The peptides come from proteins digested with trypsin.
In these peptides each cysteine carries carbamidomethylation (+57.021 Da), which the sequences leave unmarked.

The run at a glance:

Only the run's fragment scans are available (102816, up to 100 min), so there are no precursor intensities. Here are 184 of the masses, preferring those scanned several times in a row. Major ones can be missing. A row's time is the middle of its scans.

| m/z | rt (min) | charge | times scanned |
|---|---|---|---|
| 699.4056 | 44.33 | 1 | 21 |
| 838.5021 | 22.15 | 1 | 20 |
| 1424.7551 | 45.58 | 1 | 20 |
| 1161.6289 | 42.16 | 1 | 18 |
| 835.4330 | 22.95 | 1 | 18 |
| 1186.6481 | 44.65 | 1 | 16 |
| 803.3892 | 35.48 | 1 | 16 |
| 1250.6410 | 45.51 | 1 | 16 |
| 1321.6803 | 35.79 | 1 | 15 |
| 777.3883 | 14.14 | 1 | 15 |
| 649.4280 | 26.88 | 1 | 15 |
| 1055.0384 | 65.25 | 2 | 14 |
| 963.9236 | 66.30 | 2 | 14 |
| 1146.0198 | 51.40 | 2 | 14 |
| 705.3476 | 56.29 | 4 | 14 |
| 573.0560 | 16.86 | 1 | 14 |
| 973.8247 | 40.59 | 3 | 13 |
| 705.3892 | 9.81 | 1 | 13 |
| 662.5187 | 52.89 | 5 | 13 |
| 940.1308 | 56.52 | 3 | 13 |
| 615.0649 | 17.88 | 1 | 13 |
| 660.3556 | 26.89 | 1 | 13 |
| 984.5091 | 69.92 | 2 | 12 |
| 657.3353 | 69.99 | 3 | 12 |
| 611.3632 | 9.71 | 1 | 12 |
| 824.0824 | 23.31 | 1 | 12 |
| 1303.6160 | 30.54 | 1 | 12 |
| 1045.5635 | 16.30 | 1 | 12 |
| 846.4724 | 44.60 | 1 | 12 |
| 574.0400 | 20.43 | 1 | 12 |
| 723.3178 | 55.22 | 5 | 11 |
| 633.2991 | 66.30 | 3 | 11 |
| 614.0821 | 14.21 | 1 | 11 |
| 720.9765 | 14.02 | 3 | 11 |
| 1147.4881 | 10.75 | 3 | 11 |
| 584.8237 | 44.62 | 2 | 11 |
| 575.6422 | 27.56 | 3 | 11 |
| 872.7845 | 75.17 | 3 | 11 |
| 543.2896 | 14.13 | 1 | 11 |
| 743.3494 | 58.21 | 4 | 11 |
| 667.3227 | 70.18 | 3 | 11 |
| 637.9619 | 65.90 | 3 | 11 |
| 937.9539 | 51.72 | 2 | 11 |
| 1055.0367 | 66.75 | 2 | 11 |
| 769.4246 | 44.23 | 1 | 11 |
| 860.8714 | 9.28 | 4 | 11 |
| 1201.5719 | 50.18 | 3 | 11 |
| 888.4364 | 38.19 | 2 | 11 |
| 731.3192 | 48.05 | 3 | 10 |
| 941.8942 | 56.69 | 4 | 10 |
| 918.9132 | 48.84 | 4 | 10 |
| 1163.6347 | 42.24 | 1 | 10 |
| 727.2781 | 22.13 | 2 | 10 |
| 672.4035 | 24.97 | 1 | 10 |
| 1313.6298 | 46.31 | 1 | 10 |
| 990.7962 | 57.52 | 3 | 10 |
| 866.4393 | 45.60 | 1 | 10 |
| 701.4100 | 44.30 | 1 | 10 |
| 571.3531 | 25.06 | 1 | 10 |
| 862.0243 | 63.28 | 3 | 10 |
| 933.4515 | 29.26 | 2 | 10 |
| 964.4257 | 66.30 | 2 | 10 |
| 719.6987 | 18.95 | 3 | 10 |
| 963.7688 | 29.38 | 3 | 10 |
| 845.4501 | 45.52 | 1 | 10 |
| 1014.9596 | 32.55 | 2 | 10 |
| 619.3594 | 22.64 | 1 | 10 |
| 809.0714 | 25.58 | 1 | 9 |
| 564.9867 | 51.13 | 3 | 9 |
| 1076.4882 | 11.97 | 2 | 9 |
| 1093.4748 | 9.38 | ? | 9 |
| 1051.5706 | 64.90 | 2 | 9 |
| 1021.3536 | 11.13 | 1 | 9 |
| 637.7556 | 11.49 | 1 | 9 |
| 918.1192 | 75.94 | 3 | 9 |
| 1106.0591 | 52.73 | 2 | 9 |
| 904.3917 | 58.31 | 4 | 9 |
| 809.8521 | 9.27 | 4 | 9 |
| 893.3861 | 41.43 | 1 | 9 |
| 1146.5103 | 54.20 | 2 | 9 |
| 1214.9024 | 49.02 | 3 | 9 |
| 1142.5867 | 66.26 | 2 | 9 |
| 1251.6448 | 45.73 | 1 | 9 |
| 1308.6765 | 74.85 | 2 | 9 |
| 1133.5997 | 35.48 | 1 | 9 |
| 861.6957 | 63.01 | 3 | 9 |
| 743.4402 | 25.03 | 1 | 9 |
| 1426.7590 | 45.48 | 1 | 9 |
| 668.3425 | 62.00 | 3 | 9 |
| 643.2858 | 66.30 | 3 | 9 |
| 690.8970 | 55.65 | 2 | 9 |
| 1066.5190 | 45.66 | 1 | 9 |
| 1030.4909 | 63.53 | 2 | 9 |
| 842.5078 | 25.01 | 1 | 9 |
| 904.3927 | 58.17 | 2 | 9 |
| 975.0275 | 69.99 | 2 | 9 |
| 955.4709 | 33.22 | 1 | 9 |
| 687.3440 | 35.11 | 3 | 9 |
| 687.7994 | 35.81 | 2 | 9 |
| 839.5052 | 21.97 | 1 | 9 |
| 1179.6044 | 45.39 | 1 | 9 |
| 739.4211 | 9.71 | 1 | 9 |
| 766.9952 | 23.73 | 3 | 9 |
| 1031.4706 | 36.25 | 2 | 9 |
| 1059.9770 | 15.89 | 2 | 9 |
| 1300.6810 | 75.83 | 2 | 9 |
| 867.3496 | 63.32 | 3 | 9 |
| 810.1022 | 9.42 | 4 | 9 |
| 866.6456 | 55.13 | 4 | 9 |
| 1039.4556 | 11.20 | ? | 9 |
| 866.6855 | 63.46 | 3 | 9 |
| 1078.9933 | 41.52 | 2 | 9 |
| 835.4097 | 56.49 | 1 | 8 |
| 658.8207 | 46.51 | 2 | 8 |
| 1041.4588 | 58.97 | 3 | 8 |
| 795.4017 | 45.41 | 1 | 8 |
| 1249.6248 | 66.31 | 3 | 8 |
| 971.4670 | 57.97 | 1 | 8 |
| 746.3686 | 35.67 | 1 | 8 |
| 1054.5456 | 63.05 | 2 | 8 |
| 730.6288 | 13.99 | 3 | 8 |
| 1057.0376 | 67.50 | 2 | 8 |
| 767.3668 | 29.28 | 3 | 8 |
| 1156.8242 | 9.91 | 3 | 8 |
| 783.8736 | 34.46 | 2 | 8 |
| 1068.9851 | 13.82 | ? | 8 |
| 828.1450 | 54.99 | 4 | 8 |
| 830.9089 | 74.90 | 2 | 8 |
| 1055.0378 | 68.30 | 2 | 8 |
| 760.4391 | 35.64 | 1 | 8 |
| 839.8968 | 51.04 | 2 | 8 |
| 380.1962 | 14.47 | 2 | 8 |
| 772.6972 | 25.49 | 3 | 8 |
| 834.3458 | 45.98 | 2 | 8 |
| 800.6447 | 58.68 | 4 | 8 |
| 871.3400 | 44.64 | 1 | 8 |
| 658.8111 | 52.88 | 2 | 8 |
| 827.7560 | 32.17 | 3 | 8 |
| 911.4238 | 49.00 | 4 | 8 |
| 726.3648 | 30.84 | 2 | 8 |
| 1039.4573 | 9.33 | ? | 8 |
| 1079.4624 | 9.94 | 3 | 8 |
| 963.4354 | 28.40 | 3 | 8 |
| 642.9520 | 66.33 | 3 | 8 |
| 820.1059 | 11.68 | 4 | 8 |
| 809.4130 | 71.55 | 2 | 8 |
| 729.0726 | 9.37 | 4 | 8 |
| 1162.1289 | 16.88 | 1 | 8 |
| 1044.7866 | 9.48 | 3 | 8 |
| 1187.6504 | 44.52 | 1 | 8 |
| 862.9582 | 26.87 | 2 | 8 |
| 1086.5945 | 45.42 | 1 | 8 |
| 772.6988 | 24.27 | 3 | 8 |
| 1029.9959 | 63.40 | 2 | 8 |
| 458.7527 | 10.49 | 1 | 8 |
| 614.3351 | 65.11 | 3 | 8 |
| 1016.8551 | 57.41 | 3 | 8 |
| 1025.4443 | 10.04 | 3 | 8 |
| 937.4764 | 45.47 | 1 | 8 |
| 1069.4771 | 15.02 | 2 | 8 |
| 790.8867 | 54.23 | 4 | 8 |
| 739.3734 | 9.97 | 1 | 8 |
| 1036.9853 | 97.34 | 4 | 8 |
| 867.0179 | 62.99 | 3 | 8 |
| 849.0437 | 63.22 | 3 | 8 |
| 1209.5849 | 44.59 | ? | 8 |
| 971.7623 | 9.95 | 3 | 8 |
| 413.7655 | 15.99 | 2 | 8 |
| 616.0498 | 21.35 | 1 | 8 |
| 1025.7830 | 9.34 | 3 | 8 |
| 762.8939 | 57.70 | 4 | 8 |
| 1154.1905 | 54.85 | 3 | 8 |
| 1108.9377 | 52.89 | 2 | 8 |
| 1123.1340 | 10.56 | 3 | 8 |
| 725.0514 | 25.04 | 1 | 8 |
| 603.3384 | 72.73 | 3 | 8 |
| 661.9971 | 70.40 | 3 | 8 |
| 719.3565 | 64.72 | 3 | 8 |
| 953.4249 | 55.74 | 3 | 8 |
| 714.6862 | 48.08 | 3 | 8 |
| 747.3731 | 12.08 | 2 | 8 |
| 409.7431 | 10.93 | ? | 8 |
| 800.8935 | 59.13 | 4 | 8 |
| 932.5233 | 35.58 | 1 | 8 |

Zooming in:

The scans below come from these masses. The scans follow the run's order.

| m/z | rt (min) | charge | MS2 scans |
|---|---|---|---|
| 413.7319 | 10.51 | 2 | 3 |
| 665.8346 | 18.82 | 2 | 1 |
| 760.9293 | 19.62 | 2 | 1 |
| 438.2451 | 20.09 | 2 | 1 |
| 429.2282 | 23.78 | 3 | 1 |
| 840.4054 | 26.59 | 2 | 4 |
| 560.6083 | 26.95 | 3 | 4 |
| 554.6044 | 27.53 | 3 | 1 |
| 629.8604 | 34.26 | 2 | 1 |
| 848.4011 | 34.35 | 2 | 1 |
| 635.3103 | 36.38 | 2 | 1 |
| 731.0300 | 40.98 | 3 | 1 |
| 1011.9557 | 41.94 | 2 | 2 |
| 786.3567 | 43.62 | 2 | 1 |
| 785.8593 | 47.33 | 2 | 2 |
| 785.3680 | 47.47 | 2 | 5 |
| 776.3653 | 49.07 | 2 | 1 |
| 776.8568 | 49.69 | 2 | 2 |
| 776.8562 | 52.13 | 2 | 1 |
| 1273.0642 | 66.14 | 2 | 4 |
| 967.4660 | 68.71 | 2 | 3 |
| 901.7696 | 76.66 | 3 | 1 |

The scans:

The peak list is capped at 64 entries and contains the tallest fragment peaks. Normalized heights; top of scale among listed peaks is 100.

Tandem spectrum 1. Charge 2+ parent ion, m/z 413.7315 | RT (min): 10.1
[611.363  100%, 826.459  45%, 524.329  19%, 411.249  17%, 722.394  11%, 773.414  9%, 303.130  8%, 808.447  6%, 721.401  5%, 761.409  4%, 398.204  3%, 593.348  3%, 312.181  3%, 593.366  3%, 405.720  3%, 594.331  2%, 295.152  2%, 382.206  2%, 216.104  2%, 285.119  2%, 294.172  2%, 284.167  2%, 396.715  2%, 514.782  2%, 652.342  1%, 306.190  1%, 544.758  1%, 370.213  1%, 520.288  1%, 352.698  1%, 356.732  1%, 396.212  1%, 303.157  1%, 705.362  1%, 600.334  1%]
Suggested sequence: SQSVLHR
Chance of being right: 0.55
Lower-ranked matches: QSSVLHR - 0.15
Two adjacent residues could be the other way round.
Matched peaks (top candidate):
[611.363  100% "y5", 826.459  45% "prec", 524.329  19% "y4", 411.249  17% "?", 722.394  11% "y6-NH3", 773.414  9% "?", 303.130  8% "b3", 808.447  6% "?", 721.401  5% "y6-H2O", 761.409  4% "?", 398.204  3% "?", 593.348  3% "y5-H2O", 312.181  3% "y2", 593.366  3% "?", 405.720  3% "?", 594.331  2% "y5-NH3", 295.152  2% "y2-NH3", 382.206  2% "?", 216.104  2% "?", 285.119  2% "b3-H2O", 294.172  2% "?", 284.167  2% "?", 396.715  2% "?", 514.782  2% "?", 652.342  1% "b6", 306.190  1% "y5++", 544.758  1% "?", 370.213  1% "y6++", 520.288  1% "?", 352.698  1% "?", 356.732  1% "?", 396.212  1% "?", 303.157  1% "?", 705.362  1% "?", 600.334  1% "?"]

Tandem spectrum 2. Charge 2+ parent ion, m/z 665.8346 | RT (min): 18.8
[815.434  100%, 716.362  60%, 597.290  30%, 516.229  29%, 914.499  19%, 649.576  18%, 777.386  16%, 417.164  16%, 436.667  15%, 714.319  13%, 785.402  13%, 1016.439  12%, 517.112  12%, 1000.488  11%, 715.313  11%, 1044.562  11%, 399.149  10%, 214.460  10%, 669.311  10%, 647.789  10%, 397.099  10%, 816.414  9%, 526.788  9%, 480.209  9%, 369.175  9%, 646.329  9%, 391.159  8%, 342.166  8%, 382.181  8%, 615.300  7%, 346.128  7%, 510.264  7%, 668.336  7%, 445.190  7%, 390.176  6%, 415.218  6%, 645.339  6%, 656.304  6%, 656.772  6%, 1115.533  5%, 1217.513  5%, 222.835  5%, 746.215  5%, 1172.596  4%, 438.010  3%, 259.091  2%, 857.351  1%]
Suggested sequence: ASEEVVAVDNAAR
Chance of being right: 0.99
Matched peaks:
[815.434  100% "y8", 716.362  60% "y7", 597.290  30% "b6-H2O", 516.229  29% "b5", 914.499  19% "y9", 649.576  18% "?", 777.386  16% "?", 417.164  16% "b4", 436.667  15% "?", 714.319  13% "?", 785.402  13% "b8", 1016.439  12% "?", 517.112  12% "?", 1000.488  11% "?", 715.313  11% "?", 1044.562  11% "?", 399.149  10% "b4-H2O", 214.460  10% "?", 669.311  10% "?", 647.789  10% "?", 397.099  10% "?", 816.414  9% "?", 526.788  9% "?", 480.209  9% "?", 369.175  9% "?", 646.329  9% "?", 391.159  8% "?", 342.166  8% "?", 382.181  8% "?", 615.300  7% "b6", 346.128  7% "?", 510.264  7% "?", 668.336  7% "b7-H2O", 445.190  7% "int(SEEV)", 390.176  6% "?", 415.218  6% "?", 645.339  6% "y6", 656.304  6% "?", 656.772  6% "?", 1115.533  5% "?", 1217.513  5% "?", 222.835  5% "?", 746.215  5% "?", 1172.596  4% "y11", 438.010  3% "?", 259.091  2% "int(EE)", 857.351  1% "?"]

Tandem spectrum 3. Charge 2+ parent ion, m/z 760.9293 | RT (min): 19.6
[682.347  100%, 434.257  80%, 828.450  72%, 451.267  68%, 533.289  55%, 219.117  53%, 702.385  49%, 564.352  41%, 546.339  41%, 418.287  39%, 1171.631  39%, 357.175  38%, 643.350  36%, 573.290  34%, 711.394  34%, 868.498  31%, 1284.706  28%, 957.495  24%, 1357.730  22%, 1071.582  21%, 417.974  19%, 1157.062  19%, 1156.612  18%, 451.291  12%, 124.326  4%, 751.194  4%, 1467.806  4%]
Suggested sequence: VHLTLEPAKGGAAEK
Chance of being right: 0.90
Matched peaks:
[682.347  100% "?", 434.257  80% "?", 828.450  72% "y9", 451.267  68% "b4", 533.289  55% "?", 219.117  53% "?", 702.385  49% "y14-H2O++", 564.352  41% "b5", 546.339  41% "b5-H2O", 418.287  39% "?", 1171.631  39% "y12", 357.175  38% "?", 643.350  36% "y7-NH3", 573.290  34% "?", 711.394  34% "y14++", 868.498  31% "?", 1284.706  28% "y13", 957.495  24% "y10", 1357.730  22% "b14-NH3", 1071.582  21% "?", 417.974  19% "?", 1157.062  19% "?", 1156.612  18% "?", 451.291  12% "?", 124.326  4% "?", 751.194  4% "?", 1467.806  4% "?"]

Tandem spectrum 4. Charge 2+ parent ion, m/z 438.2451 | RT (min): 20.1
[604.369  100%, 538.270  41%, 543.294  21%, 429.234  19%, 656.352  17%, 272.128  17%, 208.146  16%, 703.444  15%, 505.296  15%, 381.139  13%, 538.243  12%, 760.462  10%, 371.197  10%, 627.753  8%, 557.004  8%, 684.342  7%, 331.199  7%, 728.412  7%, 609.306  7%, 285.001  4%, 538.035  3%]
Suggested sequence: DGVVSGLTK
Chance of being right: 0.99
Matched peaks:
[604.369  100% "y6", 538.270  41% "?", 543.294  21% "?", 429.234  19% "prec-H2O++", 656.352  17% "?", 272.128  17% "b3", 208.146  16% "?", 703.444  15% "y7", 505.296  15% "y5", 381.139  13% "?", 538.243  12% "?", 760.462  10% "y8", 371.197  10% "b4", 627.753  8% "?", 557.004  8% "?", 684.342  7% "?", 331.199  7% "?", 728.412  7% "?", 609.306  7% "?", 285.001  4% "?", 538.035  3% "?"]

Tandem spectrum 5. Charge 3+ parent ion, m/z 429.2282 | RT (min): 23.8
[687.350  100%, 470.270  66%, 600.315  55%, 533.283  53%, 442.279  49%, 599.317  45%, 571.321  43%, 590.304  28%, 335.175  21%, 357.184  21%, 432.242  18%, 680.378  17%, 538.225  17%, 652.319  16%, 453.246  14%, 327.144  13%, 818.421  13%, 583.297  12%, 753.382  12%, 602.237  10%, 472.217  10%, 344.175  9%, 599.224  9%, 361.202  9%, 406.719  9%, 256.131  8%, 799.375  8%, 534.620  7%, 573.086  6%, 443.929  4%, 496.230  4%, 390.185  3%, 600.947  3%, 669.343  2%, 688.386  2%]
Suggested sequence: REALEPGTAWR
Chance of being right: 0.99
Matched peaks:
[687.350  100% "y6", 470.270  66% "b4", 600.315  55% "?", 533.283  53% "y4", 442.279  49% "a4", 599.317  45% "b5", 571.321  43% "a5", 590.304  28% "y5", 335.175  21% "y6-H2O++", 357.184  21% "b3", 432.242  18% "y3", 680.378  17% "?", 538.225  17% "?", 652.319  16% "?", 453.246  14% "b4-NH3", 327.144  13% "?", 818.421  13% "?", 583.297  12% "?", 753.382  12% "b7", 602.237  10% "?", 472.217  10% "?", 344.175  9% "y2-NH3", 599.224  9% "?", 361.202  9% "y2", 406.719  9% "?", 256.131  8% "int(PGT)", 799.375  8% "y7-NH3", 534.620  7% "?", 573.086  6% "?", 443.929  4% "?", 496.230  4% "?", 390.185  3% "?", 600.947  3% "?", 669.343  2% "y6-H2O", 688.386  2% "?"]

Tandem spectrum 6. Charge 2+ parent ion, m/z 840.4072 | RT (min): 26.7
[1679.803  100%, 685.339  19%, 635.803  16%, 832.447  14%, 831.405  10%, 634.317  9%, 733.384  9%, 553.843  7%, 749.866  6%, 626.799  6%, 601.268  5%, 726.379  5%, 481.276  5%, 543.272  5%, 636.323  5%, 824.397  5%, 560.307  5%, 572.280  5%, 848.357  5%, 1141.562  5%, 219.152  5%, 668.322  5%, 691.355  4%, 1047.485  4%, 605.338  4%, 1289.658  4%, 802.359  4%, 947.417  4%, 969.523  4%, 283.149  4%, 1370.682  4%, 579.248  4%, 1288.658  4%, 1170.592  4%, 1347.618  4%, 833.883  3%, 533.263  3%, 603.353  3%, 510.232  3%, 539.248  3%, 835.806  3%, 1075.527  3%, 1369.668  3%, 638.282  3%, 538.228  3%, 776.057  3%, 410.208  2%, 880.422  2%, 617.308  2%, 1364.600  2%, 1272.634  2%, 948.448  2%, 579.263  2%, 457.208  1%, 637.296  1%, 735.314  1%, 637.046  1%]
Suggested sequence: YFVEGDHVVTAEASR
Chance of being right: 0.99
Matched peaks:
[1679.803  100% "prec", 685.339  19% "y13++", 635.803  16% "y12++", 832.447  14% "y8", 831.405  10% "prec-H2O++", 634.317  9% "y6", 733.384  9% "y7", 553.843  7% "?", 749.866  6% "y14-H2O++", 626.799  6% "y12-H2O++", 601.268  5% "?", 726.379  5% "?", 481.276  5% "?", 543.272  5% "?", 636.323  5% "?", 824.397  5% "?", 560.307  5% "?", 572.280  5% "?", 848.357  5% "b7", 1141.562  5% "y11", 219.152  5% "?", 668.322  5% "?", 691.355  4% "?", 1047.485  4% "?", 605.338  4% "?", 1289.658  4% "?", 802.359  4% "?", 947.417  4% "b8", 969.523  4% "y9", 283.149  4% "a2", 1370.682  4% "y13 iso1", 579.248  4% "?", 1288.658  4% "?", 1170.592  4% "?", 1347.618  4% "b12", 833.883  3% "?", 533.263  3% "y5", 603.353  3% "?", 510.232  3% "?", 539.248  3% "b4", 835.806  3% "?", 1075.527  3% "?", 1369.668  3% "y13", 638.282  3% "?", 538.228  3% "?", 776.057  3% "?", 410.208  2% "b3", 880.422  2% "?", 617.308  2% "?", 1364.600  2% "?", 1272.634  2% "?", 948.448  2% "?", 579.263  2% "?", 457.208  1% "?", 637.296  1% "?", 735.314  1% "?", 637.046  1% "?"]

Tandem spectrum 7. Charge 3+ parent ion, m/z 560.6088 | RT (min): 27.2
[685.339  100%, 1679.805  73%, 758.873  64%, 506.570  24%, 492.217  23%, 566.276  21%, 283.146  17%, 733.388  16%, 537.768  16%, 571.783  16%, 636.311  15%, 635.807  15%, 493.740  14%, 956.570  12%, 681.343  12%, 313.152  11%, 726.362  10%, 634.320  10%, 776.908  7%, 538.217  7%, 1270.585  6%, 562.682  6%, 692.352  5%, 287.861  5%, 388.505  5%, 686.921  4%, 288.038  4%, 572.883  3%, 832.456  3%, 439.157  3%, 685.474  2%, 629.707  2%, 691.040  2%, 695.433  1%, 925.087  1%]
Same neutral mass as scan 6, at another charge and at about the same time. The peaks in common include that scan's y6, y7, y8, y12++ and y13++.
Suggested sequence: YFVEGDHVVTAEASR
Chance of being right: 0.90
Matched peaks:
[685.339  100% "y13++", 1679.805  73% "prec", 758.873  64% "y14++", 506.570  24% "?", 492.217  23% "?", 566.276  21% "?", 283.146  17% "a2", 733.388  16% "y7", 537.768  16% "?", 571.783  16% "?", 636.311  15% "y12++ iso1", 635.807  15% "y12++", 493.740  14% "?", 956.570  12% "?", 681.343  12% "?", 313.152  11% "?", 726.362  10% "?", 634.320  10% "y6", 776.908  7% "?", 538.217  7% "?", 1270.585  6% "y12", 562.682  6% "?", 692.352  5% "?", 287.861  5% "?", 388.505  5% "?", 686.921  4% "?", 288.038  4% "?", 572.883  3% "?", 832.456  3% "y8", 439.157  3% "int(EGDH)", 685.474  2% "?", 629.707  2% "?", 691.040  2% "?", 695.433  1% "?", 925.087  1% "?"]

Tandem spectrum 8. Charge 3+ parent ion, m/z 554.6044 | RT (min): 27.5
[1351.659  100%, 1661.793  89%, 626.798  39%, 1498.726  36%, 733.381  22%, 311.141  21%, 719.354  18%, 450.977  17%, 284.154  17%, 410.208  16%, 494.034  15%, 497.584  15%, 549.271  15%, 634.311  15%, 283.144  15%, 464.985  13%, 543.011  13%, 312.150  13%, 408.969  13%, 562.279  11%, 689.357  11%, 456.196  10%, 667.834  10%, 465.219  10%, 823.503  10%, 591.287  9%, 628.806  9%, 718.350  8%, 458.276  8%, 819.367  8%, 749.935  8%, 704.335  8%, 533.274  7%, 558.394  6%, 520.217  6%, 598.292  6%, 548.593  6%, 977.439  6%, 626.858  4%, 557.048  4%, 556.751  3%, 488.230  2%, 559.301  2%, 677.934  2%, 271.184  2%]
Compared with scan 6, the neutral mass is about 18.01 Da lighter. Shared peaks include scan 6's b3, y5, y6 and y7. Shifted by that mass, divided by the ion's charge: that scan's y12++ to 626.798, y13 to 1351.659.
Suggested sequence: YFVEGD[Dehydrated]HVVTAEASR
Chance of being right: 0.85
Matched peaks:
[1351.659  100% "y13", 1661.793  89% "prec", 626.798  39% "y12++", 1498.726  36% "y14", 733.381  22% "y7", 311.141  21% "b2", 719.354  18% "?", 450.977  17% "?", 284.154  17% "?", 410.208  16% "b3", 494.034  15% "?", 497.584  15% "?", 549.271  15% "?", 634.311  15% "y6", 283.144  15% "a2", 464.985  13% "?", 543.011  13% "?", 312.150  13% "?", 408.969  13% "?", 562.279  11% "y11++", 689.357  11% "?", 456.196  10% "?", 667.834  10% "?", 465.219  10% "b8++", 823.503  10% "?", 591.287  9% "?", 628.806  9% "?", 718.350  8% "?", 458.276  8% "?", 819.367  8% "?", 749.935  8% "?", 704.335  8% "?", 533.274  7% "y5", 558.394  6% "?", 520.217  6% "?", 598.292  6% "?", 548.593  6% "prec-H2O+++", 977.439  6% "?", 626.858  4% "?", 557.048  4% "?", 556.751  3% "?", 488.230  2% "?", 559.301  2% "?", 677.934  2% "?", 271.184  2% "?"]

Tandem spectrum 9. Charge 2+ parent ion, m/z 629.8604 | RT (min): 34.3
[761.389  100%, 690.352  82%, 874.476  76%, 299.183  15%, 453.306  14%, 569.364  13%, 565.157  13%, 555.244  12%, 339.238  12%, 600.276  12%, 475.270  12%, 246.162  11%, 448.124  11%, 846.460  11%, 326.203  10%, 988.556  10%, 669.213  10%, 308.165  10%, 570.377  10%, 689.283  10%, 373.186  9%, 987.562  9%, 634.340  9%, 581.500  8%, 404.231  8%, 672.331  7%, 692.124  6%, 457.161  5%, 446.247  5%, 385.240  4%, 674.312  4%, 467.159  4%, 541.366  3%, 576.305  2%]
Suggested sequence: LASLLAGGTASAAR
Chance of being right: 0.99
Matched peaks:
[761.389  100% "y9", 690.352  82% "y8", 874.476  76% "y10", 299.183  15% "y3-H2O", 453.306  14% "?", 569.364  13% "b6", 565.157  13% "?", 555.244  12% "?", 339.238  12% "?", 600.276  12% "?", 475.270  12% "y5", 246.162  11% "?", 448.124  11% "?", 846.460  11% "?", 326.203  10% "?", 988.556  10% "?", 669.213  10% "?", 308.165  10% "y7-H2O++", 570.377  10% "?", 689.283  10% "?", 373.186  9% "?", 987.562  9% "y11", 634.340  9% "?", 581.500  8% "?", 404.231  8% "y4", 672.331  7% "y8-H2O", 692.124  6% "?", 457.161  5% "?", 446.247  5% "?", 385.240  4% "b4", 674.312  4% "?", 467.159  4% "?", 541.366  3% "a6", 576.305  2% "y6"]

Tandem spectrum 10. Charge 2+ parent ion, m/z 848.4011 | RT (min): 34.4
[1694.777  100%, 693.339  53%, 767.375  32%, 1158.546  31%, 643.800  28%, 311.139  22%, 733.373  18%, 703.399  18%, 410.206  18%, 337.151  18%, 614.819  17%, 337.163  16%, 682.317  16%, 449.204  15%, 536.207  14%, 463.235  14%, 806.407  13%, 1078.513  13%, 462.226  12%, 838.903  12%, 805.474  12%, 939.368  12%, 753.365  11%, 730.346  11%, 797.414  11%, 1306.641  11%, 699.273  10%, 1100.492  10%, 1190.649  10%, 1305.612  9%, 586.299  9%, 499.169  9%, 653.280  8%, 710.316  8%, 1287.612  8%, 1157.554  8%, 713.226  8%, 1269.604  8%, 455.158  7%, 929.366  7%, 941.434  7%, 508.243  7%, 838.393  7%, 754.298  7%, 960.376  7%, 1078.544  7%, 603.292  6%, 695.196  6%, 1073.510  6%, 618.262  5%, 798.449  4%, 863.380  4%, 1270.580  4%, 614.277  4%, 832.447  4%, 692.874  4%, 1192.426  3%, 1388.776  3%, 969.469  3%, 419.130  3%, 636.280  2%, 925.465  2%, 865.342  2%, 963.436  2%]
Compared with scan 7, this peptide measures about 15.98 Da heavier. Shared peaks include that scan's y7 and y8. Shifted by that mass, divided by the ion's charge: scan 7's y12++ to 643.800, y13++ to 693.339.
Suggested sequence: YFVEGDH[Oxidation]VVTAEASR
Chance of being right: 0.55
Matched peaks:
[1694.777  100% "?", 693.339  53% "y13++", 767.375  32% "?", 1158.546  31% "?", 643.800  28% "y12++", 311.139  22% "b2", 733.373  18% "y7", 703.399  18% "?", 410.206  18% "b3", 337.151  18% "?", 614.819  17% "?", 337.163  16% "?", 682.317  16% "b12++", 449.204  15% "?", 536.207  14% "?", 463.235  14% "?", 806.407  13% "?", 1078.513  13% "?", 462.226  12% "y4", 838.903  12% "?", 805.474  12% "?", 939.368  12% "?", 753.365  11% "?", 730.346  11% "?", 797.414  11% "?", 1306.641  11% "?", 699.273  10% "?", 1100.492  10% "?", 1190.649  10% "?", 1305.612  9% "?", 586.299  9% "?", 499.169  9% "?", 653.280  8% "?", 710.316  8% "?", 1287.612  8% "?", 1157.554  8% "y11", 713.226  8% "?", 1269.604  8% "?", 455.158  7% "?", 929.366  7% "?", 941.434  7% "?", 508.243  7% "?", 838.393  7% "?", 754.298  7% "?", 960.376  7% "?", 1078.544  7% "?", 603.292  6% "?", 695.196  6% "?", 1073.510  6% "?", 618.262  5% "?", 798.449  4% "?", 863.380  4% "?", 1270.580  4% "?", 614.277  4% "?", 832.447  4% "y8", 692.874  4% "?", 1192.426  3% "?", 1388.776  3% "?", 969.469  3% "?", 419.130  3% "?", 636.280  2% "?", 925.465  2% "?", 865.342  2% "?", 963.436  2% "b8"]

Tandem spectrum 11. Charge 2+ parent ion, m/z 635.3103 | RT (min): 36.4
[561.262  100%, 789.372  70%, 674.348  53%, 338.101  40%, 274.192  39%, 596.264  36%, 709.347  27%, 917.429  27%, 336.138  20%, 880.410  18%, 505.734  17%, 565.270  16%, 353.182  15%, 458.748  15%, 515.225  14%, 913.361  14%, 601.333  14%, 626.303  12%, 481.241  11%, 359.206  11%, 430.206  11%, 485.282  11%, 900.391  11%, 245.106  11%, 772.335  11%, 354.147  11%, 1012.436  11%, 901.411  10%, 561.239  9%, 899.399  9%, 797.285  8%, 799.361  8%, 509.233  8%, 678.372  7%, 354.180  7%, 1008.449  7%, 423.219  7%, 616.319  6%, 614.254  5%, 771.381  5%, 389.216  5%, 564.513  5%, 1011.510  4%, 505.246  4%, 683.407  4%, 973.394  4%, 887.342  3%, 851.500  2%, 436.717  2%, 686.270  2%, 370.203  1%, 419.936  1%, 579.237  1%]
Suggested sequence: [Gln->pyro-Glu]-QLQQDLGDDVR
Chance of being right: 0.99
Matched peaks:
[561.262  100% "y5", 789.372  70% "y7", 674.348  53% "y6", 338.101  40% "?", 274.192  39% "y2", 596.264  36% "b5", 709.347  27% "b6", 917.429  27% "y8", 336.138  20% "?", 880.410  18% "?", 505.734  17% "?", 565.270  16% "?", 353.182  15% "b3", 458.748  15% "?", 515.225  14% "?", 913.361  14% "?", 601.333  14% "?", 626.303  12% "prec-H2O++", 481.241  11% "b4", 359.206  11% "?", 430.206  11% "?", 485.282  11% "?", 900.391  11% "y8-NH3", 245.106  11% "?", 772.335  11% "y7-NH3", 354.147  11% "?", 1012.436  11% "?", 901.411  10% "?", 561.239  9% "?", 899.399  9% "?", 797.285  8% "?", 799.361  8% "?", 509.233  8% "?", 678.372  7% "?", 354.180  7% "?", 1008.449  7% "?", 423.219  7% "?", 616.319  6% "?", 614.254  5% "?", 771.381  5% "?", 389.216  5% "y3", 564.513  5% "?", 1011.510  4% "?", 505.246  4% "?", 683.407  4% "?", 973.394  4% "?", 887.342  3% "?", 851.500  2% "?", 436.717  2% "?", 686.270  2% "?", 370.203  1% "?", 419.936  1% "?", 579.237  1% "b5-NH3"]

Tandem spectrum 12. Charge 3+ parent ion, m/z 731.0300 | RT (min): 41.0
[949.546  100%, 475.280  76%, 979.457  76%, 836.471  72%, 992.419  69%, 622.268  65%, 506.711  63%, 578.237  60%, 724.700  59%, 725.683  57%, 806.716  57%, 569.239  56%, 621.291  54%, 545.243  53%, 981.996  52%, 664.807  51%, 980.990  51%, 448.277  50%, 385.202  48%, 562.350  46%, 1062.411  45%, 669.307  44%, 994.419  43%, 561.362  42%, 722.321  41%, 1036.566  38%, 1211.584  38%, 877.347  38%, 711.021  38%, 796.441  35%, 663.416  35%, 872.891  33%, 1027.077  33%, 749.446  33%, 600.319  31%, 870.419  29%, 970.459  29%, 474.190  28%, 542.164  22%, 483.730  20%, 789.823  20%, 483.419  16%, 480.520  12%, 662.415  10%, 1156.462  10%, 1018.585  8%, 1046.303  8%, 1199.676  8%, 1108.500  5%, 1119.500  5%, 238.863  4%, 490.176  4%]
Suggested sequence: TEQDSKDSTYSLSSTLTLSK
Chance of being right: 0.99
Matched peaks:
[949.546  100% "y9", 475.280  76% "y9++", 979.457  76% "b18++", 836.471  72% "y8", 992.419  69% "b9", 622.268  65% "?", 506.711  63% "?", 578.237  60% "b10++", 724.700  59% "?", 725.683  57% "?", 806.716  57% "?", 569.239  56% "b10-H2O++", 621.291  54% "?", 545.243  53% "?", 981.996  52% "?", 664.807  51% "?", 980.990  51% "y18++", 448.277  50% "y4", 385.202  48% "?", 562.350  46% "?", 1062.411  45% "?", 669.307  44% "b12-H2O++", 994.419  43% "?", 561.362  42% "y5", 722.321  41% "?", 1036.566  38% "?", 1211.584  38% "?", 877.347  38% "?", 711.021  38% "?", 796.441  35% "?", 663.416  35% "?", 872.891  33% "?", 1027.077  33% "?", 749.446  33% "y7", 600.319  31% "y11++", 870.419  29% "?", 970.459  29% "b18-H2O++", 474.190  28% "b4", 542.164  22% "?", 483.730  20% "?", 789.823  20% "?", 483.419  16% "?", 480.520  12% "?", 662.415  10% "y6", 1156.462  10% "?", 1018.585  8% "y10-H2O", 1046.303  8% "?", 1199.676  8% "?", 1108.500  5% "?", 1119.500  5% "?", 238.863  4% "?", 490.176  4% "?"]

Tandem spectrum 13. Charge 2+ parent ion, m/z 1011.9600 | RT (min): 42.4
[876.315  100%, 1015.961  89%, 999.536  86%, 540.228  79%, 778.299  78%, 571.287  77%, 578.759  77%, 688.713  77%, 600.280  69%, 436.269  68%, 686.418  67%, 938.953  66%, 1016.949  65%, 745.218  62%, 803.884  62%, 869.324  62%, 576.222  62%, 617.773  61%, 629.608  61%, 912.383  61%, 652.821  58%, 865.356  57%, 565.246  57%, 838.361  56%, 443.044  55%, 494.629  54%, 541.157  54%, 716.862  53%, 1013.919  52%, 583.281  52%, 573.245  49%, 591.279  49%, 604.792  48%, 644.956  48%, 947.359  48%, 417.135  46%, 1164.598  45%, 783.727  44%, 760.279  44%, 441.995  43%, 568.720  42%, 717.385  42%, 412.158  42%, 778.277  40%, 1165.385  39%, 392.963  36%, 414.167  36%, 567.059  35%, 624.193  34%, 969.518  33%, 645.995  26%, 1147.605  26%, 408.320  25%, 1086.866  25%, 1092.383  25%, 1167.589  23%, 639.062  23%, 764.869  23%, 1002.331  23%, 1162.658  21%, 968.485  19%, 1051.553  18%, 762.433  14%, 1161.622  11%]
Suggested sequence: TM[Oxidation]YDDYAANAEEPIIYK
Chance of being right: 0.90
Matched peaks:
[876.315  100% "b7", 1015.961  89% "?", 999.536  86% "?", 540.228  79% "?", 778.299  78% "?", 571.287  77% "?", 578.759  77% "?", 688.713  77% "?", 600.280  69% "?", 436.269  68% "?", 686.418  67% "?", 938.953  66% "?", 1016.949  65% "?", 745.218  62% "?", 803.884  62% "?", 869.324  62% "?", 576.222  62% "?", 617.773  61% "?", 629.608  61% "?", 912.383  61% "?", 652.821  58% "?", 865.356  57% "?", 565.246  57% "?", 838.361  56% "?", 443.044  55% "?", 494.629  54% "?", 541.157  54% "?", 716.862  53% "?", 1013.919  52% "?", 583.281  52% "?", 573.245  49% "?", 591.279  49% "?", 604.792  48% "?", 644.956  48% "?", 947.359  48% "b8", 417.135  46% "?", 1164.598  45% "?", 783.727  44% "?", 760.279  44% "?", 441.995  43% "?", 568.720  42% "?", 717.385  42% "?", 412.158  42% "b3", 778.277  40% "?", 1165.385  39% "?", 392.963  36% "?", 414.167  36% "?", 567.059  35% "?", 624.193  34% "b5-H2O", 969.518  33% "?", 645.995  26% "?", 1147.605  26% "y10", 408.320  25% "?", 1086.866  25% "?", 1092.383  25% "?", 1167.589  23% "?", 639.062  23% "?", 764.869  23% "?", 1002.331  23% "?", 1162.658  21% "?", 968.485  19% "?", 1051.553  18% "?", 762.433  14% "y6", 1161.622  11% "?"]

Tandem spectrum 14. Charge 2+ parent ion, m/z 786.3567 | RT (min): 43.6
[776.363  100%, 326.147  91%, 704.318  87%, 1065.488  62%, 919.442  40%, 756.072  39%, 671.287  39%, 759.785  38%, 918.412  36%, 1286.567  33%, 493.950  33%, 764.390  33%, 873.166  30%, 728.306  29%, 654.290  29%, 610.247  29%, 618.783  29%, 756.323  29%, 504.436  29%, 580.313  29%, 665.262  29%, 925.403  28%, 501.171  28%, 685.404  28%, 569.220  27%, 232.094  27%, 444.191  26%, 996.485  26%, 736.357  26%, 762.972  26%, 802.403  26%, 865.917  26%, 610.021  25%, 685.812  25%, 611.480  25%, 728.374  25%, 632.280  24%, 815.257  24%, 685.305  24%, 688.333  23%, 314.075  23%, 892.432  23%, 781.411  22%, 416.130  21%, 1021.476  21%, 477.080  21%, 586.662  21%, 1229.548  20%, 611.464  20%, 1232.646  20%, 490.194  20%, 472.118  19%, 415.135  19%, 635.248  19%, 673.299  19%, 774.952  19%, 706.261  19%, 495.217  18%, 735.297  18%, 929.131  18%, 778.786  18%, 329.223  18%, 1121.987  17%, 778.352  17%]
Suggested sequence: NATGYFN[Deamidated]VLN[Deamidated]DEGR
Chance of being right: 0.55
Matched peaks:
[776.363  100% "?", 326.147  91% "b4-H2O", 704.318  87% "y6", 1065.488  62% "y9", 919.442  40% "?", 756.072  39% "?", 671.287  39% "?", 759.785  38% "?", 918.412  36% "y8", 1286.567  33% "?", 493.950  33% "?", 764.390  33% "?", 873.166  30% "?", 728.306  29% "?", 654.290  29% "b6", 610.247  29% "?", 618.783  29% "?", 756.323  29% "?", 504.436  29% "?", 580.313  29% "?", 665.262  29% "?", 925.403  28% "?", 501.171  28% "?", 685.404  28% "?", 569.220  27% "?", 232.094  27% "?", 444.191  26% "?", 996.485  26% "?", 736.357  26% "?", 762.972  26% "?", 802.403  26% "?", 865.917  26% "?", 610.021  25% "?", 685.812  25% "y12-NH3++ iso1", 611.480  25% "?", 728.374  25% "?", 632.280  24% "?", 815.257  24% "?", 685.305  24% "y12-NH3++", 688.333  23% "?", 314.075  23% "?", 892.432  23% "?", 781.411  22% "?", 416.130  21% "?", 1021.476  21% "?", 477.080  21% "?", 586.662  21% "?", 1229.548  20% "?", 611.464  20% "?", 1232.646  20% "?", 490.194  20% "b5-NH3", 472.118  19% "?", 415.135  19% "?", 635.248  19% "?", 673.299  19% "?", 774.952  19% "?", 706.261  19% "?", 495.217  18% "?", 735.297  18% "?", 929.131  18% "?", 778.786  18% "?", 329.223  18% "?", 1121.987  17% "?", 778.352  17% "?"]

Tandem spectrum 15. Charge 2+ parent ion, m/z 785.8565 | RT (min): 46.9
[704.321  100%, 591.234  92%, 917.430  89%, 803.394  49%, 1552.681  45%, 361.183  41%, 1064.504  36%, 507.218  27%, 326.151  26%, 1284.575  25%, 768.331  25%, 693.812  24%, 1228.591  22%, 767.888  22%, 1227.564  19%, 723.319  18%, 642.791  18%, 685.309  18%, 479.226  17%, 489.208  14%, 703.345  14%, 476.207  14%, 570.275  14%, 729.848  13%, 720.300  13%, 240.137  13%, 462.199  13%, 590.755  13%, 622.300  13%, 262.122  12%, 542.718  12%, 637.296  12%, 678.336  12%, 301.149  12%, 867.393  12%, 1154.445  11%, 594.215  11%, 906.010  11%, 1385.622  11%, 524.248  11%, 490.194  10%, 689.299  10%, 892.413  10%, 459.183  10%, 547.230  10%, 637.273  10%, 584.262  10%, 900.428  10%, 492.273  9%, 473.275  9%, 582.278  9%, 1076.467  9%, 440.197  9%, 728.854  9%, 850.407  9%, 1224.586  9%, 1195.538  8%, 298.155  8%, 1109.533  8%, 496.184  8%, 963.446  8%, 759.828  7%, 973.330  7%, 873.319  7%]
Suggested sequence: NATGYFNVLN[Deamidated]DEGR
Chance of being right: 0.99
Matched peaks:
[704.321  100% "y6", 591.234  92% "y5", 917.430  89% "y8", 803.394  49% "y7", 1552.681  45% "?", 361.183  41% "y3", 1064.504  36% "y9", 507.218  27% "b5", 326.151  26% "b4-H2O", 1284.575  25% "y11", 768.331  25% "b7", 693.812  24% "?", 1228.591  22% "?", 767.888  22% "?", 1227.564  19% "y10", 723.319  18% "?", 642.791  18% "y11++", 685.309  18% "?", 479.226  17% "a5", 489.208  14% "b5-H2O", 703.345  14% "?", 476.207  14% "y4", 570.275  14% "?", 729.848  13% "?", 720.300  13% "?", 240.137  13% "?", 462.199  13% "?", 590.755  13% "?", 622.300  13% "?", 262.122  12% "?", 542.718  12% "?", 637.296  12% "?", 678.336  12% "?", 301.149  12% "?", 867.393  12% "b8", 1154.445  11% "?", 594.215  11% "?", 906.010  11% "?", 1385.622  11% "y12", 524.248  11% "y9-NH3++", 490.194  10% "b5-NH3", 689.299  10% "?", 892.413  10% "?", 459.183  10% "y4-NH3", 547.230  10% "?", 637.273  10% "b6-NH3", 584.262  10% "?", 900.428  10% "?", 492.273  9% "?", 473.275  9% "?", 582.278  9% "?", 1076.467  9% "?", 440.197  9% "?", 728.854  9% "?", 850.407  9% "?", 1224.586  9% "?", 1195.538  8% "?", 298.155  8% "?", 1109.533  8% "?", 496.184  8% "?", 963.446  8% "b9-NH3", 759.828  7% "?", 973.330  7% "?", 873.319  7% "?"]

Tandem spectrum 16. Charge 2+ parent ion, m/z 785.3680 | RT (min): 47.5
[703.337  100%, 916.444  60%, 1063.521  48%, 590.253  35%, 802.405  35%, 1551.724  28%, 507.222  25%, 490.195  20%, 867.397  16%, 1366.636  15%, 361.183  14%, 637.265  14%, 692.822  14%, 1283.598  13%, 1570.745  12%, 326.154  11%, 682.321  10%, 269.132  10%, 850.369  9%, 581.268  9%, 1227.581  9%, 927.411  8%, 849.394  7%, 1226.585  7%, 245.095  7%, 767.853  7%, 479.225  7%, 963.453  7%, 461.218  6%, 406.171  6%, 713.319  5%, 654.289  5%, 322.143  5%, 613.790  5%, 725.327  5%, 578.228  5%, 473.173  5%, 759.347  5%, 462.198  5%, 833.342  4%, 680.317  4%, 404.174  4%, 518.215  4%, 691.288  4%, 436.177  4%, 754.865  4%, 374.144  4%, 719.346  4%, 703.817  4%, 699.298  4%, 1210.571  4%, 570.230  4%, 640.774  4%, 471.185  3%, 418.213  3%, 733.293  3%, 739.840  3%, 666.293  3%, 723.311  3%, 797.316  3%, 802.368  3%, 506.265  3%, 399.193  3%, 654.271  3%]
Against scan 15, this peptide measures about 0.98 Da lighter. Shared peaks include that scan's b5, b8 and y3. Shifted by that mass: scan 15's y5 to 590.253, y6 to 703.337, y7 to 802.405, y8 to 916.444, y9 to 1063.521.
Suggested sequence: NATGYFNVLNDEGR
Chance of being right: 0.99
Matched peaks:
[703.337  100% "y6", 916.444  60% "y8", 1063.521  48% "y9", 590.253  35% "y5", 802.405  35% "y7", 1551.724  28% "?", 507.222  25% "b5", 490.195  20% "b5-NH3", 867.397  16% "b8", 1366.636  15% "y12-H2O", 361.183  14% "y3", 637.265  14% "b6-NH3", 692.822  14% "y12++", 1283.598  13% "y11", 1570.745  12% "?", 326.154  11% "?", 682.321  10% "?", 269.132  10% "?", 850.369  9% "b8-NH3", 581.268  9% "?", 1227.581  9% "y10 iso1", 927.411  8% "?", 849.394  7% "b8-H2O", 1226.585  7% "y10", 245.095  7% "?", 767.853  7% "?", 479.225  7% "a5", 963.453  7% "b9-NH3", 461.218  6% "?", 406.171  6% "?", 713.319  5% "?", 654.289  5% "b6", 322.143  5% "?", 613.790  5% "y10++", 725.327  5% "?", 578.228  5% "?", 473.173  5% "?", 759.347  5% "?", 462.198  5% "?", 833.342  4% "?", 680.317  4% "?", 404.174  4% "?", 518.215  4% "?", 691.288  4% "?", 436.177  4% "?", 754.865  4% "?", 374.144  4% "?", 719.346  4% "y13-H2O++", 703.817  4% "?", 699.298  4% "?", 1210.571  4% "?", 570.230  4% "?", 640.774  4% "?", 471.185  3% "?", 418.213  3% "?", 733.293  3% "?", 739.840  3% "?", 666.293  3% "?", 723.311  3% "?", 797.316  3% "?", 802.368  3% "?", 506.265  3% "?", 399.193  3% "?", 654.271  3% "?"]

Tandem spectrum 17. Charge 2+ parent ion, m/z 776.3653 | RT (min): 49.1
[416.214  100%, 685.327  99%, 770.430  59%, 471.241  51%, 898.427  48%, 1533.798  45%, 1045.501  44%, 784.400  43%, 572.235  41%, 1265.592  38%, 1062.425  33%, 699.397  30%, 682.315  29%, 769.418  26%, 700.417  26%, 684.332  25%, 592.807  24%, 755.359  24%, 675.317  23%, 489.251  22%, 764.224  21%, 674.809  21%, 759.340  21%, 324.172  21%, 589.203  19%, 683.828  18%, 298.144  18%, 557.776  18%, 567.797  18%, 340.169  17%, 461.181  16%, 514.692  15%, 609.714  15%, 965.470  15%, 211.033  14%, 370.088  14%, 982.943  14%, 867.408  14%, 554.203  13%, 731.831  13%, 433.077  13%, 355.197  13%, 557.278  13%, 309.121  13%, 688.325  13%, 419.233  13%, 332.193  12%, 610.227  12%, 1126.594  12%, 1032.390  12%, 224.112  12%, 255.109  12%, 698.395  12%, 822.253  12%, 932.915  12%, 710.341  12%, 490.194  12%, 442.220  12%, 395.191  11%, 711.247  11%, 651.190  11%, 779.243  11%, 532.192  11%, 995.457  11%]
Against scan 16, the neutral mass is about 18.01 Da lighter. Recurring here: scan 16's b8. Shifted by that mass: scan 16's y5 to 572.235, y6 to 685.327, y7 to 784.400, y8 to 898.427, y9 to 1045.501.
Suggested sequence: NATGYFNVLND[Dehydrated]EGR
Chance of being right: 0.70
Lower-ranked matches: NATGYFNVLNDE[Dehydrated]GR - 0.15
Too few site-determining ions to place the modification firmly.
Matched peaks (top candidate):
[416.214  100% "?", 685.327  99% "y6", 770.430  59% "?", 471.241  51% "?", 898.427  48% "y8", 1533.798  45% "?", 1045.501  44% "y9", 784.400  43% "y7", 572.235  41% "y5", 1265.592  38% "y11", 1062.425  33% "?", 699.397  30% "?", 682.315  29% "?", 769.418  26% "?", 700.417  26% "?", 684.332  25% "y12++ iso1", 592.807  24% "?", 755.359  24% "?", 675.317  23% "y12-NH3++", 489.251  22% "?", 764.224  21% "?", 674.809  21% "y12-H2O++", 759.340  21% "?", 324.172  21% "?", 589.203  19% "?", 683.828  18% "y12++", 298.144  18% "?", 557.776  18% "?", 567.797  18% "?", 340.169  17% "?", 461.181  16% "?", 514.692  15% "?", 609.714  15% "?", 965.470  15% "?", 211.033  14% "?", 370.088  14% "?", 982.943  14% "?", 867.408  14% "b8", 554.203  13% "?", 731.831  13% "?", 433.077  13% "?", 355.197  13% "?", 557.278  13% "?", 309.121  13% "?", 688.325  13% "?", 419.233  13% "?", 332.193  12% "?", 610.227  12% "?", 1126.594  12% "?", 1032.390  12% "?", 224.112  12% "?", 255.109  12% "?", 698.395  12% "?", 822.253  12% "?", 932.915  12% "?", 710.341  12% "y13-H2O++", 490.194  12% "b5-NH3", 442.220  12% "?", 395.191  11% "?", 711.247  11% "?", 651.190  11% "?", 779.243  11% "?", 532.192  11% "?", 995.457  11% "?"]

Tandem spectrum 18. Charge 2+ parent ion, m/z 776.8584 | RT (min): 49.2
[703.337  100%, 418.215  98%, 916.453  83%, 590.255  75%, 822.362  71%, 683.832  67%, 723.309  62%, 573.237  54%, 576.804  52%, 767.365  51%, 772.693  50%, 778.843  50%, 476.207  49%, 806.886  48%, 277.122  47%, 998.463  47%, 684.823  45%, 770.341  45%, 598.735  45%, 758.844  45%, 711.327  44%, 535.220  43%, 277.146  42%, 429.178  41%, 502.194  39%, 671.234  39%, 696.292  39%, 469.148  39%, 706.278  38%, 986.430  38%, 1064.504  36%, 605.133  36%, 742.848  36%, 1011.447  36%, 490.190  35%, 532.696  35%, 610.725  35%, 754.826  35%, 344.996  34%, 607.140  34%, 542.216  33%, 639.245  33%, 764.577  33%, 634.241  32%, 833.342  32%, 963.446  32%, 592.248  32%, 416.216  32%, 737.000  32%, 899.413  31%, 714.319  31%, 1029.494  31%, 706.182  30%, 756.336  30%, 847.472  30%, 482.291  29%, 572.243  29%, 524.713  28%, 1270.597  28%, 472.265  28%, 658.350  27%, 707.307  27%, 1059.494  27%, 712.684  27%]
Suggested sequence: N[Ammonia-loss]ATGYFNVLNDEGR
Chance of being right: 0.35
Matched peaks:
[703.337  100% "y6", 418.215  98% "?", 916.453  83% "y8", 590.255  75% "y5", 822.362  71% "?", 683.832  67% "y12-H2O++", 723.309  62% "?", 573.237  54% "y5-NH3", 576.804  52% "?", 767.365  51% "?", 772.693  50% "?", 778.843  50% "?", 476.207  49% "y4", 806.886  48% "?", 277.122  47% "?", 998.463  47% "?", 684.823  45% "?", 770.341  45% "?", 598.735  45% "?", 758.844  45% "?", 711.327  44% "?", 535.220  43% "?", 277.146  42% "?", 429.178  41% "?", 502.194  39% "?", 671.234  39% "?", 696.292  39% "?", 469.148  39% "?", 706.278  38% "?", 986.430  38% "?", 1064.504  36% "?", 605.133  36% "?", 742.848  36% "?", 1011.447  36% "?", 490.190  35% "b5", 532.696  35% "?", 610.725  35% "?", 754.826  35% "?", 344.996  34% "?", 607.140  34% "?", 542.216  33% "?", 639.245  33% "?", 764.577  33% "?", 634.241  32% "?", 833.342  32% "b8-NH3", 963.446  32% "b9", 592.248  32% "?", 416.216  32% "?", 737.000  32% "?", 899.413  31% "y8-NH3", 714.319  31% "?", 1029.494  31% "?", 706.182  30% "?", 756.336  30% "?", 847.472  30% "?", 482.291  29% "?", 572.243  29% "y5-H2O", 524.713  28% "?", 1270.597  28% "?", 472.265  28% "?", 658.350  27% "?", 707.307  27% "?", 1059.494  27% "b10-H2O", 712.684  27% "?"]

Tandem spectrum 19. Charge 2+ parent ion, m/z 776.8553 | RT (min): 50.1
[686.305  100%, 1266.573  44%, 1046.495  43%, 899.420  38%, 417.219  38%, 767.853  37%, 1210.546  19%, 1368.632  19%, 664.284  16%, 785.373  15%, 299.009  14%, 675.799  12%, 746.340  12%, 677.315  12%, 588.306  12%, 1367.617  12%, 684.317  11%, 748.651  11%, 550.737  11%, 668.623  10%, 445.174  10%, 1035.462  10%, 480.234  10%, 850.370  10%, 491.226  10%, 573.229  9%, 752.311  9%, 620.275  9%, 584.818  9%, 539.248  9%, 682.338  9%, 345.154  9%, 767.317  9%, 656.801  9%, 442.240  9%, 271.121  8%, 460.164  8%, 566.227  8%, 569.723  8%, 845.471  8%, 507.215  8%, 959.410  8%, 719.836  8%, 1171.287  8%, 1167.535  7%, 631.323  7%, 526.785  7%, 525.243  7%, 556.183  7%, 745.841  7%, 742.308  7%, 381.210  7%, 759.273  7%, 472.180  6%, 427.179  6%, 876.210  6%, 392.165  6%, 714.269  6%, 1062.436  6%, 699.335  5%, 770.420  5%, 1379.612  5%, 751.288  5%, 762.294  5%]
Relative to scan 16, the neutral mass is about 17.03 Da lighter. The peaks in common include that scan's b5. Shifted by that mass: that scan's y5 to 573.229, y6 to 686.305, y7 to 785.373, y8 to 899.420, y9 to 1046.495.
Suggested sequence: NATGYFNVLN[Ammonia-loss]DEGR
Chance of being right: 0.70
Matched peaks:
[686.305  100% "y6", 1266.573  44% "y11", 1046.495  43% "y9", 899.420  38% "y8", 417.219  38% "?", 767.853  37% "prec-H2O++", 1210.546  19% "?", 1368.632  19% "y12 iso1", 664.284  16% "?", 785.373  15% "y7", 299.009  14% "?", 675.799  12% "y12-NH3++", 746.340  12% "?", 677.315  12% "?", 588.306  12% "?", 1367.617  12% "y12", 684.317  11% "y12++", 748.651  11% "?", 550.737  11% "?", 668.623  10% "?", 445.174  10% "?", 1035.462  10% "?", 480.234  10% "?", 850.370  10% "b8-NH3", 491.226  10% "?", 573.229  9% "y5", 752.311  9% "?", 620.275  9% "?", 584.818  9% "?", 539.248  9% "?", 682.338  9% "?", 345.154  9% "?", 767.317  9% "?", 656.801  9% "?", 442.240  9% "?", 271.121  8% "?", 460.164  8% "?", 566.227  8% "?", 569.723  8% "?", 845.471  8% "?", 507.215  8% "b5", 959.410  8% "?", 719.836  8% "y13++", 1171.287  8% "?", 1167.535  7% "?", 631.323  7% "?", 526.785  7% "?", 525.243  7% "?", 556.183  7% "?", 745.841  7% "?", 742.308  7% "?", 381.210  7% "?", 759.273  7% "?", 472.180  6% "?", 427.179  6% "?", 876.210  6% "?", 392.165  6% "?", 714.269  6% "?", 1062.436  6% "?", 699.335  5% "?", 770.420  5% "?", 1379.612  5% "?", 751.288  5% "?", 762.294  5% "?"]

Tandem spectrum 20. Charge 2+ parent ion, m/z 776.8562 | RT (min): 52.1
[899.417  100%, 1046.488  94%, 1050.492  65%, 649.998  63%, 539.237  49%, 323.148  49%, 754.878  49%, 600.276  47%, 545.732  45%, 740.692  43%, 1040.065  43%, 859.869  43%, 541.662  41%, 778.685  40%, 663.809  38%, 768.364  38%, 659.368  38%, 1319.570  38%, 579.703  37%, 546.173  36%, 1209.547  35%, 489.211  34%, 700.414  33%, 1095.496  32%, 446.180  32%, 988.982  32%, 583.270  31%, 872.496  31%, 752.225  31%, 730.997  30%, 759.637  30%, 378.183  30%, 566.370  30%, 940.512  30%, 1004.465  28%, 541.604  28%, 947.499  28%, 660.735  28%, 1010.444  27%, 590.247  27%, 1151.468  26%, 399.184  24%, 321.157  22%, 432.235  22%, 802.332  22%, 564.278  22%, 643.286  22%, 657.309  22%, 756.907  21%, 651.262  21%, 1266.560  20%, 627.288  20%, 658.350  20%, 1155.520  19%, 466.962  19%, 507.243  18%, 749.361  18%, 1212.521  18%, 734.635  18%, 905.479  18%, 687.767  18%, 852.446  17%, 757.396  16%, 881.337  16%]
Suggested sequence: NATGYFN[Ammonia-loss]VLNDEGR
Chance of being right: 0.35
Matched peaks:
[899.417  100% "y8", 1046.488  94% "y9", 1050.492  65% "?", 649.998  63% "?", 539.237  49% "?", 323.148  49% "?", 754.878  49% "?", 600.276  47% "?", 545.732  45% "?", 740.692  43% "?", 1040.065  43% "?", 859.869  43% "?", 541.662  41% "?", 778.685  40% "?", 663.809  38% "?", 768.364  38% "?", 659.368  38% "?", 1319.570  38% "?", 579.703  37% "?", 546.173  36% "?", 1209.547  35% "y10", 489.211  34% "b5-H2O", 700.414  33% "?", 1095.496  32% "?", 446.180  32% "?", 988.982  32% "?", 583.270  31% "?", 872.496  31% "?", 752.225  31% "?", 730.997  30% "?", 759.637  30% "?", 378.183  30% "?", 566.370  30% "?", 940.512  30% "?", 1004.465  28% "?", 541.604  28% "?", 947.499  28% "?", 660.735  28% "?", 1010.444  27% "?", 590.247  27% "y5", 1151.468  26% "?", 399.184  24% "?", 321.157  22% "?", 432.235  22% "?", 802.332  22% "?", 564.278  22% "?", 643.286  22% "?", 657.309  22% "?", 756.907  21% "?", 651.262  21% "?", 1266.560  20% "y11", 627.288  20% "?", 658.350  20% "?", 1155.520  19% "?", 466.962  19% "?", 507.243  18% "?", 749.361  18% "?", 1212.521  18% "?", 734.635  18% "?", 905.479  18% "?", 687.767  18% "?", 852.446  17% "?", 757.396  16% "?", 881.337  16% "?"]

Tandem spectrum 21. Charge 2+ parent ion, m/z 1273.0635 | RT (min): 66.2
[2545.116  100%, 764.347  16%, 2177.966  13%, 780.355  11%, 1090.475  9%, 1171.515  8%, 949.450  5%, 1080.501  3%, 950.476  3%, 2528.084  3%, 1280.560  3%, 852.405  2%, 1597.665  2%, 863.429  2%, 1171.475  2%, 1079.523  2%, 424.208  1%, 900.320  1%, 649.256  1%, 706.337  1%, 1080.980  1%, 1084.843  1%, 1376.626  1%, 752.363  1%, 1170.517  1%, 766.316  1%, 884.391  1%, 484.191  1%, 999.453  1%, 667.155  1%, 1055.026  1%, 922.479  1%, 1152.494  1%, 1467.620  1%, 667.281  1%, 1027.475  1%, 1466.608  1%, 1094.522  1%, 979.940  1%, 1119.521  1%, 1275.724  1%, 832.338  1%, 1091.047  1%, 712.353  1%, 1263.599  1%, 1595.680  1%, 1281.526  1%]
Suggested sequence: no reliable match

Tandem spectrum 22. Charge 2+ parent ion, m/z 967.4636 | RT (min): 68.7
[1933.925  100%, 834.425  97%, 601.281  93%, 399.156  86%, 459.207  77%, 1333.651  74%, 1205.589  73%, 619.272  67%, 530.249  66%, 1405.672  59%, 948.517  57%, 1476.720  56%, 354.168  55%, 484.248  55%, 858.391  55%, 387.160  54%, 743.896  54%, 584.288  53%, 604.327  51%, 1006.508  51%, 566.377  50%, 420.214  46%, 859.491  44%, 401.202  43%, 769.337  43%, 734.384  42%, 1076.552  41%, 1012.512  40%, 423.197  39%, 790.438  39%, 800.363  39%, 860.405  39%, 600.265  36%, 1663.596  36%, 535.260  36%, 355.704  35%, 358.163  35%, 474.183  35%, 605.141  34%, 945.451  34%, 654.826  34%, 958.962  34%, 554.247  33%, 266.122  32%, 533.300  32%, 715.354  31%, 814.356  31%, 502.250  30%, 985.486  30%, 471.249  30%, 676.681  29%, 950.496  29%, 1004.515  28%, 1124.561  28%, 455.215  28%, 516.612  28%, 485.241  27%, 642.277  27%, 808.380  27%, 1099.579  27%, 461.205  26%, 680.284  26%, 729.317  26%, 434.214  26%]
Suggested sequence: SELEAAQEELTEALESGK
Chance of being right: 0.99
Matched peaks:
[1933.925  100% "prec", 834.425  97% "y8", 601.281  93% "b6", 399.156  86% "?", 459.207  77% "b4", 1333.651  74% "y12", 1205.589  73% "y11", 619.272  67% "?", 530.249  66% "b5", 1405.672  59% "?", 948.517  57% "?", 1476.720  56% "?", 354.168  55% "?", 484.248  55% "?", 858.391  55% "b8", 387.160  54% "?", 743.896  54% "?", 584.288  53% "?", 604.327  51% "y6", 1006.508  51% "?", 566.377  50% "?", 420.214  46% "y4", 859.491  44% "?", 401.202  43% "int(ALES)", 769.337  43% "?", 734.384  42% "?", 1076.552  41% "y10", 1012.512  40% "?", 423.197  39% "?", 790.438  39% "?", 800.363  39% "?", 860.405  39% "?", 600.265  36% "?", 1663.596  36% "?", 535.260  36% "?", 355.704  35% "?", 358.163  35% "?", 474.183  35% "?", 605.141  34% "?", 945.451  34% "?", 654.826  34% "?", 958.962  34% "prec-NH3++", 554.247  33% "?", 266.122  32% "?", 533.300  32% "y5", 715.354  31% "y7-H2O", 814.356  31% "?", 502.250  30% "a5", 985.486  30% "?", 471.249  30% "?", 676.681  29% "?", 950.496  29% "?", 1004.515  28% "?", 1124.561  28% "?", 455.215  28% "?", 516.612  28% "?", 485.241  27% "?", 642.277  27% "?", 808.380  27% "?", 1099.579  27% "?", 461.205  26% "?", 680.284  26% "?", 729.317  26% "?", 434.214  26% "?"]

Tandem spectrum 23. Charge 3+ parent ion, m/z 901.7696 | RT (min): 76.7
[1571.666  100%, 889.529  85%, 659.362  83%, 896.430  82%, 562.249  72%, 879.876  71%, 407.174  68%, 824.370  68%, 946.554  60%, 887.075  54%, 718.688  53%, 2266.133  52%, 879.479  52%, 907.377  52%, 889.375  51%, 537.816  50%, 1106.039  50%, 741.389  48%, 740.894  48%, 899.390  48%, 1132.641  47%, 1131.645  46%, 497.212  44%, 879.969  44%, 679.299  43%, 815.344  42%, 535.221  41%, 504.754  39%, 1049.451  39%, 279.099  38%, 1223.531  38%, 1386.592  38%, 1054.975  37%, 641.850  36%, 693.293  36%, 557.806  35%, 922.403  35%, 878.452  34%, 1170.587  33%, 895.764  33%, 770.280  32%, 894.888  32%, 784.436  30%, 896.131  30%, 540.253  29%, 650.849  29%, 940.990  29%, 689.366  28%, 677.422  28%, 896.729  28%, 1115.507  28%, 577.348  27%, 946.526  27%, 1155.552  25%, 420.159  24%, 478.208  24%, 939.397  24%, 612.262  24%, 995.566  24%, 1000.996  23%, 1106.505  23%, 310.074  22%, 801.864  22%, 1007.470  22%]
Suggested sequence: no confident match

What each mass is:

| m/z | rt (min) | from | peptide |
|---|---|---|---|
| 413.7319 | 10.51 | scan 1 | SQSVLHR (uncertain) |
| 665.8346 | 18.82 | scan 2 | ASEEVVAVDNAAR |
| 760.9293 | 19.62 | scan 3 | VHLTLEPAKGGAAEK |
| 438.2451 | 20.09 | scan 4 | DGVVSGLTK |
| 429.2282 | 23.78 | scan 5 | REALEPGTAWR |
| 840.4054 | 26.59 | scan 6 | YFVEGDHVVTAEASR |
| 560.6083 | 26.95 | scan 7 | YFVEGDHVVTAEASR |
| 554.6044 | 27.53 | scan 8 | YFVEGD[Dehydrated]HVVTAEASR |
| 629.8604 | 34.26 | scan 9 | LASLLAGGTASAAR |
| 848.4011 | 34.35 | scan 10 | YFVEGDH[Oxidation]VVTAEASR (uncertain) |
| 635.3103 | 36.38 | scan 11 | [Gln->pyro-Glu]-QLQQDLGDDVR |
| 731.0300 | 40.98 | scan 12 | TEQDSKDSTYSLSSTLTLSK |
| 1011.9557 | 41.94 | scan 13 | TM[Oxidation]YDDYAANAEEPIIYK |
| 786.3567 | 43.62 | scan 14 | NATGYFN[Deamidated]VLN[Deamidated]DEGR (uncertain) |
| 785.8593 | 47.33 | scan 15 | NATGYFNVLN[Deamidated]DEGR |
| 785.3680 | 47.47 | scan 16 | NATGYFNVLNDEGR |
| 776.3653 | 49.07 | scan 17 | NATGYFNVLND[Dehydrated]EGR (site uncertain) |
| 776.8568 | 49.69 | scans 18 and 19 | NATGYFNVLN[Ammonia-loss]DEGR (uncertain) |
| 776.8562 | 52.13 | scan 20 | NATGYFN[Ammonia-loss]VLNDEGR (only a guess) |
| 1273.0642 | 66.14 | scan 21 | not assigned |
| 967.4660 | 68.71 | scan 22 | SELEAAQEELTEALESGK |
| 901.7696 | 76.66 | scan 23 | not assigned |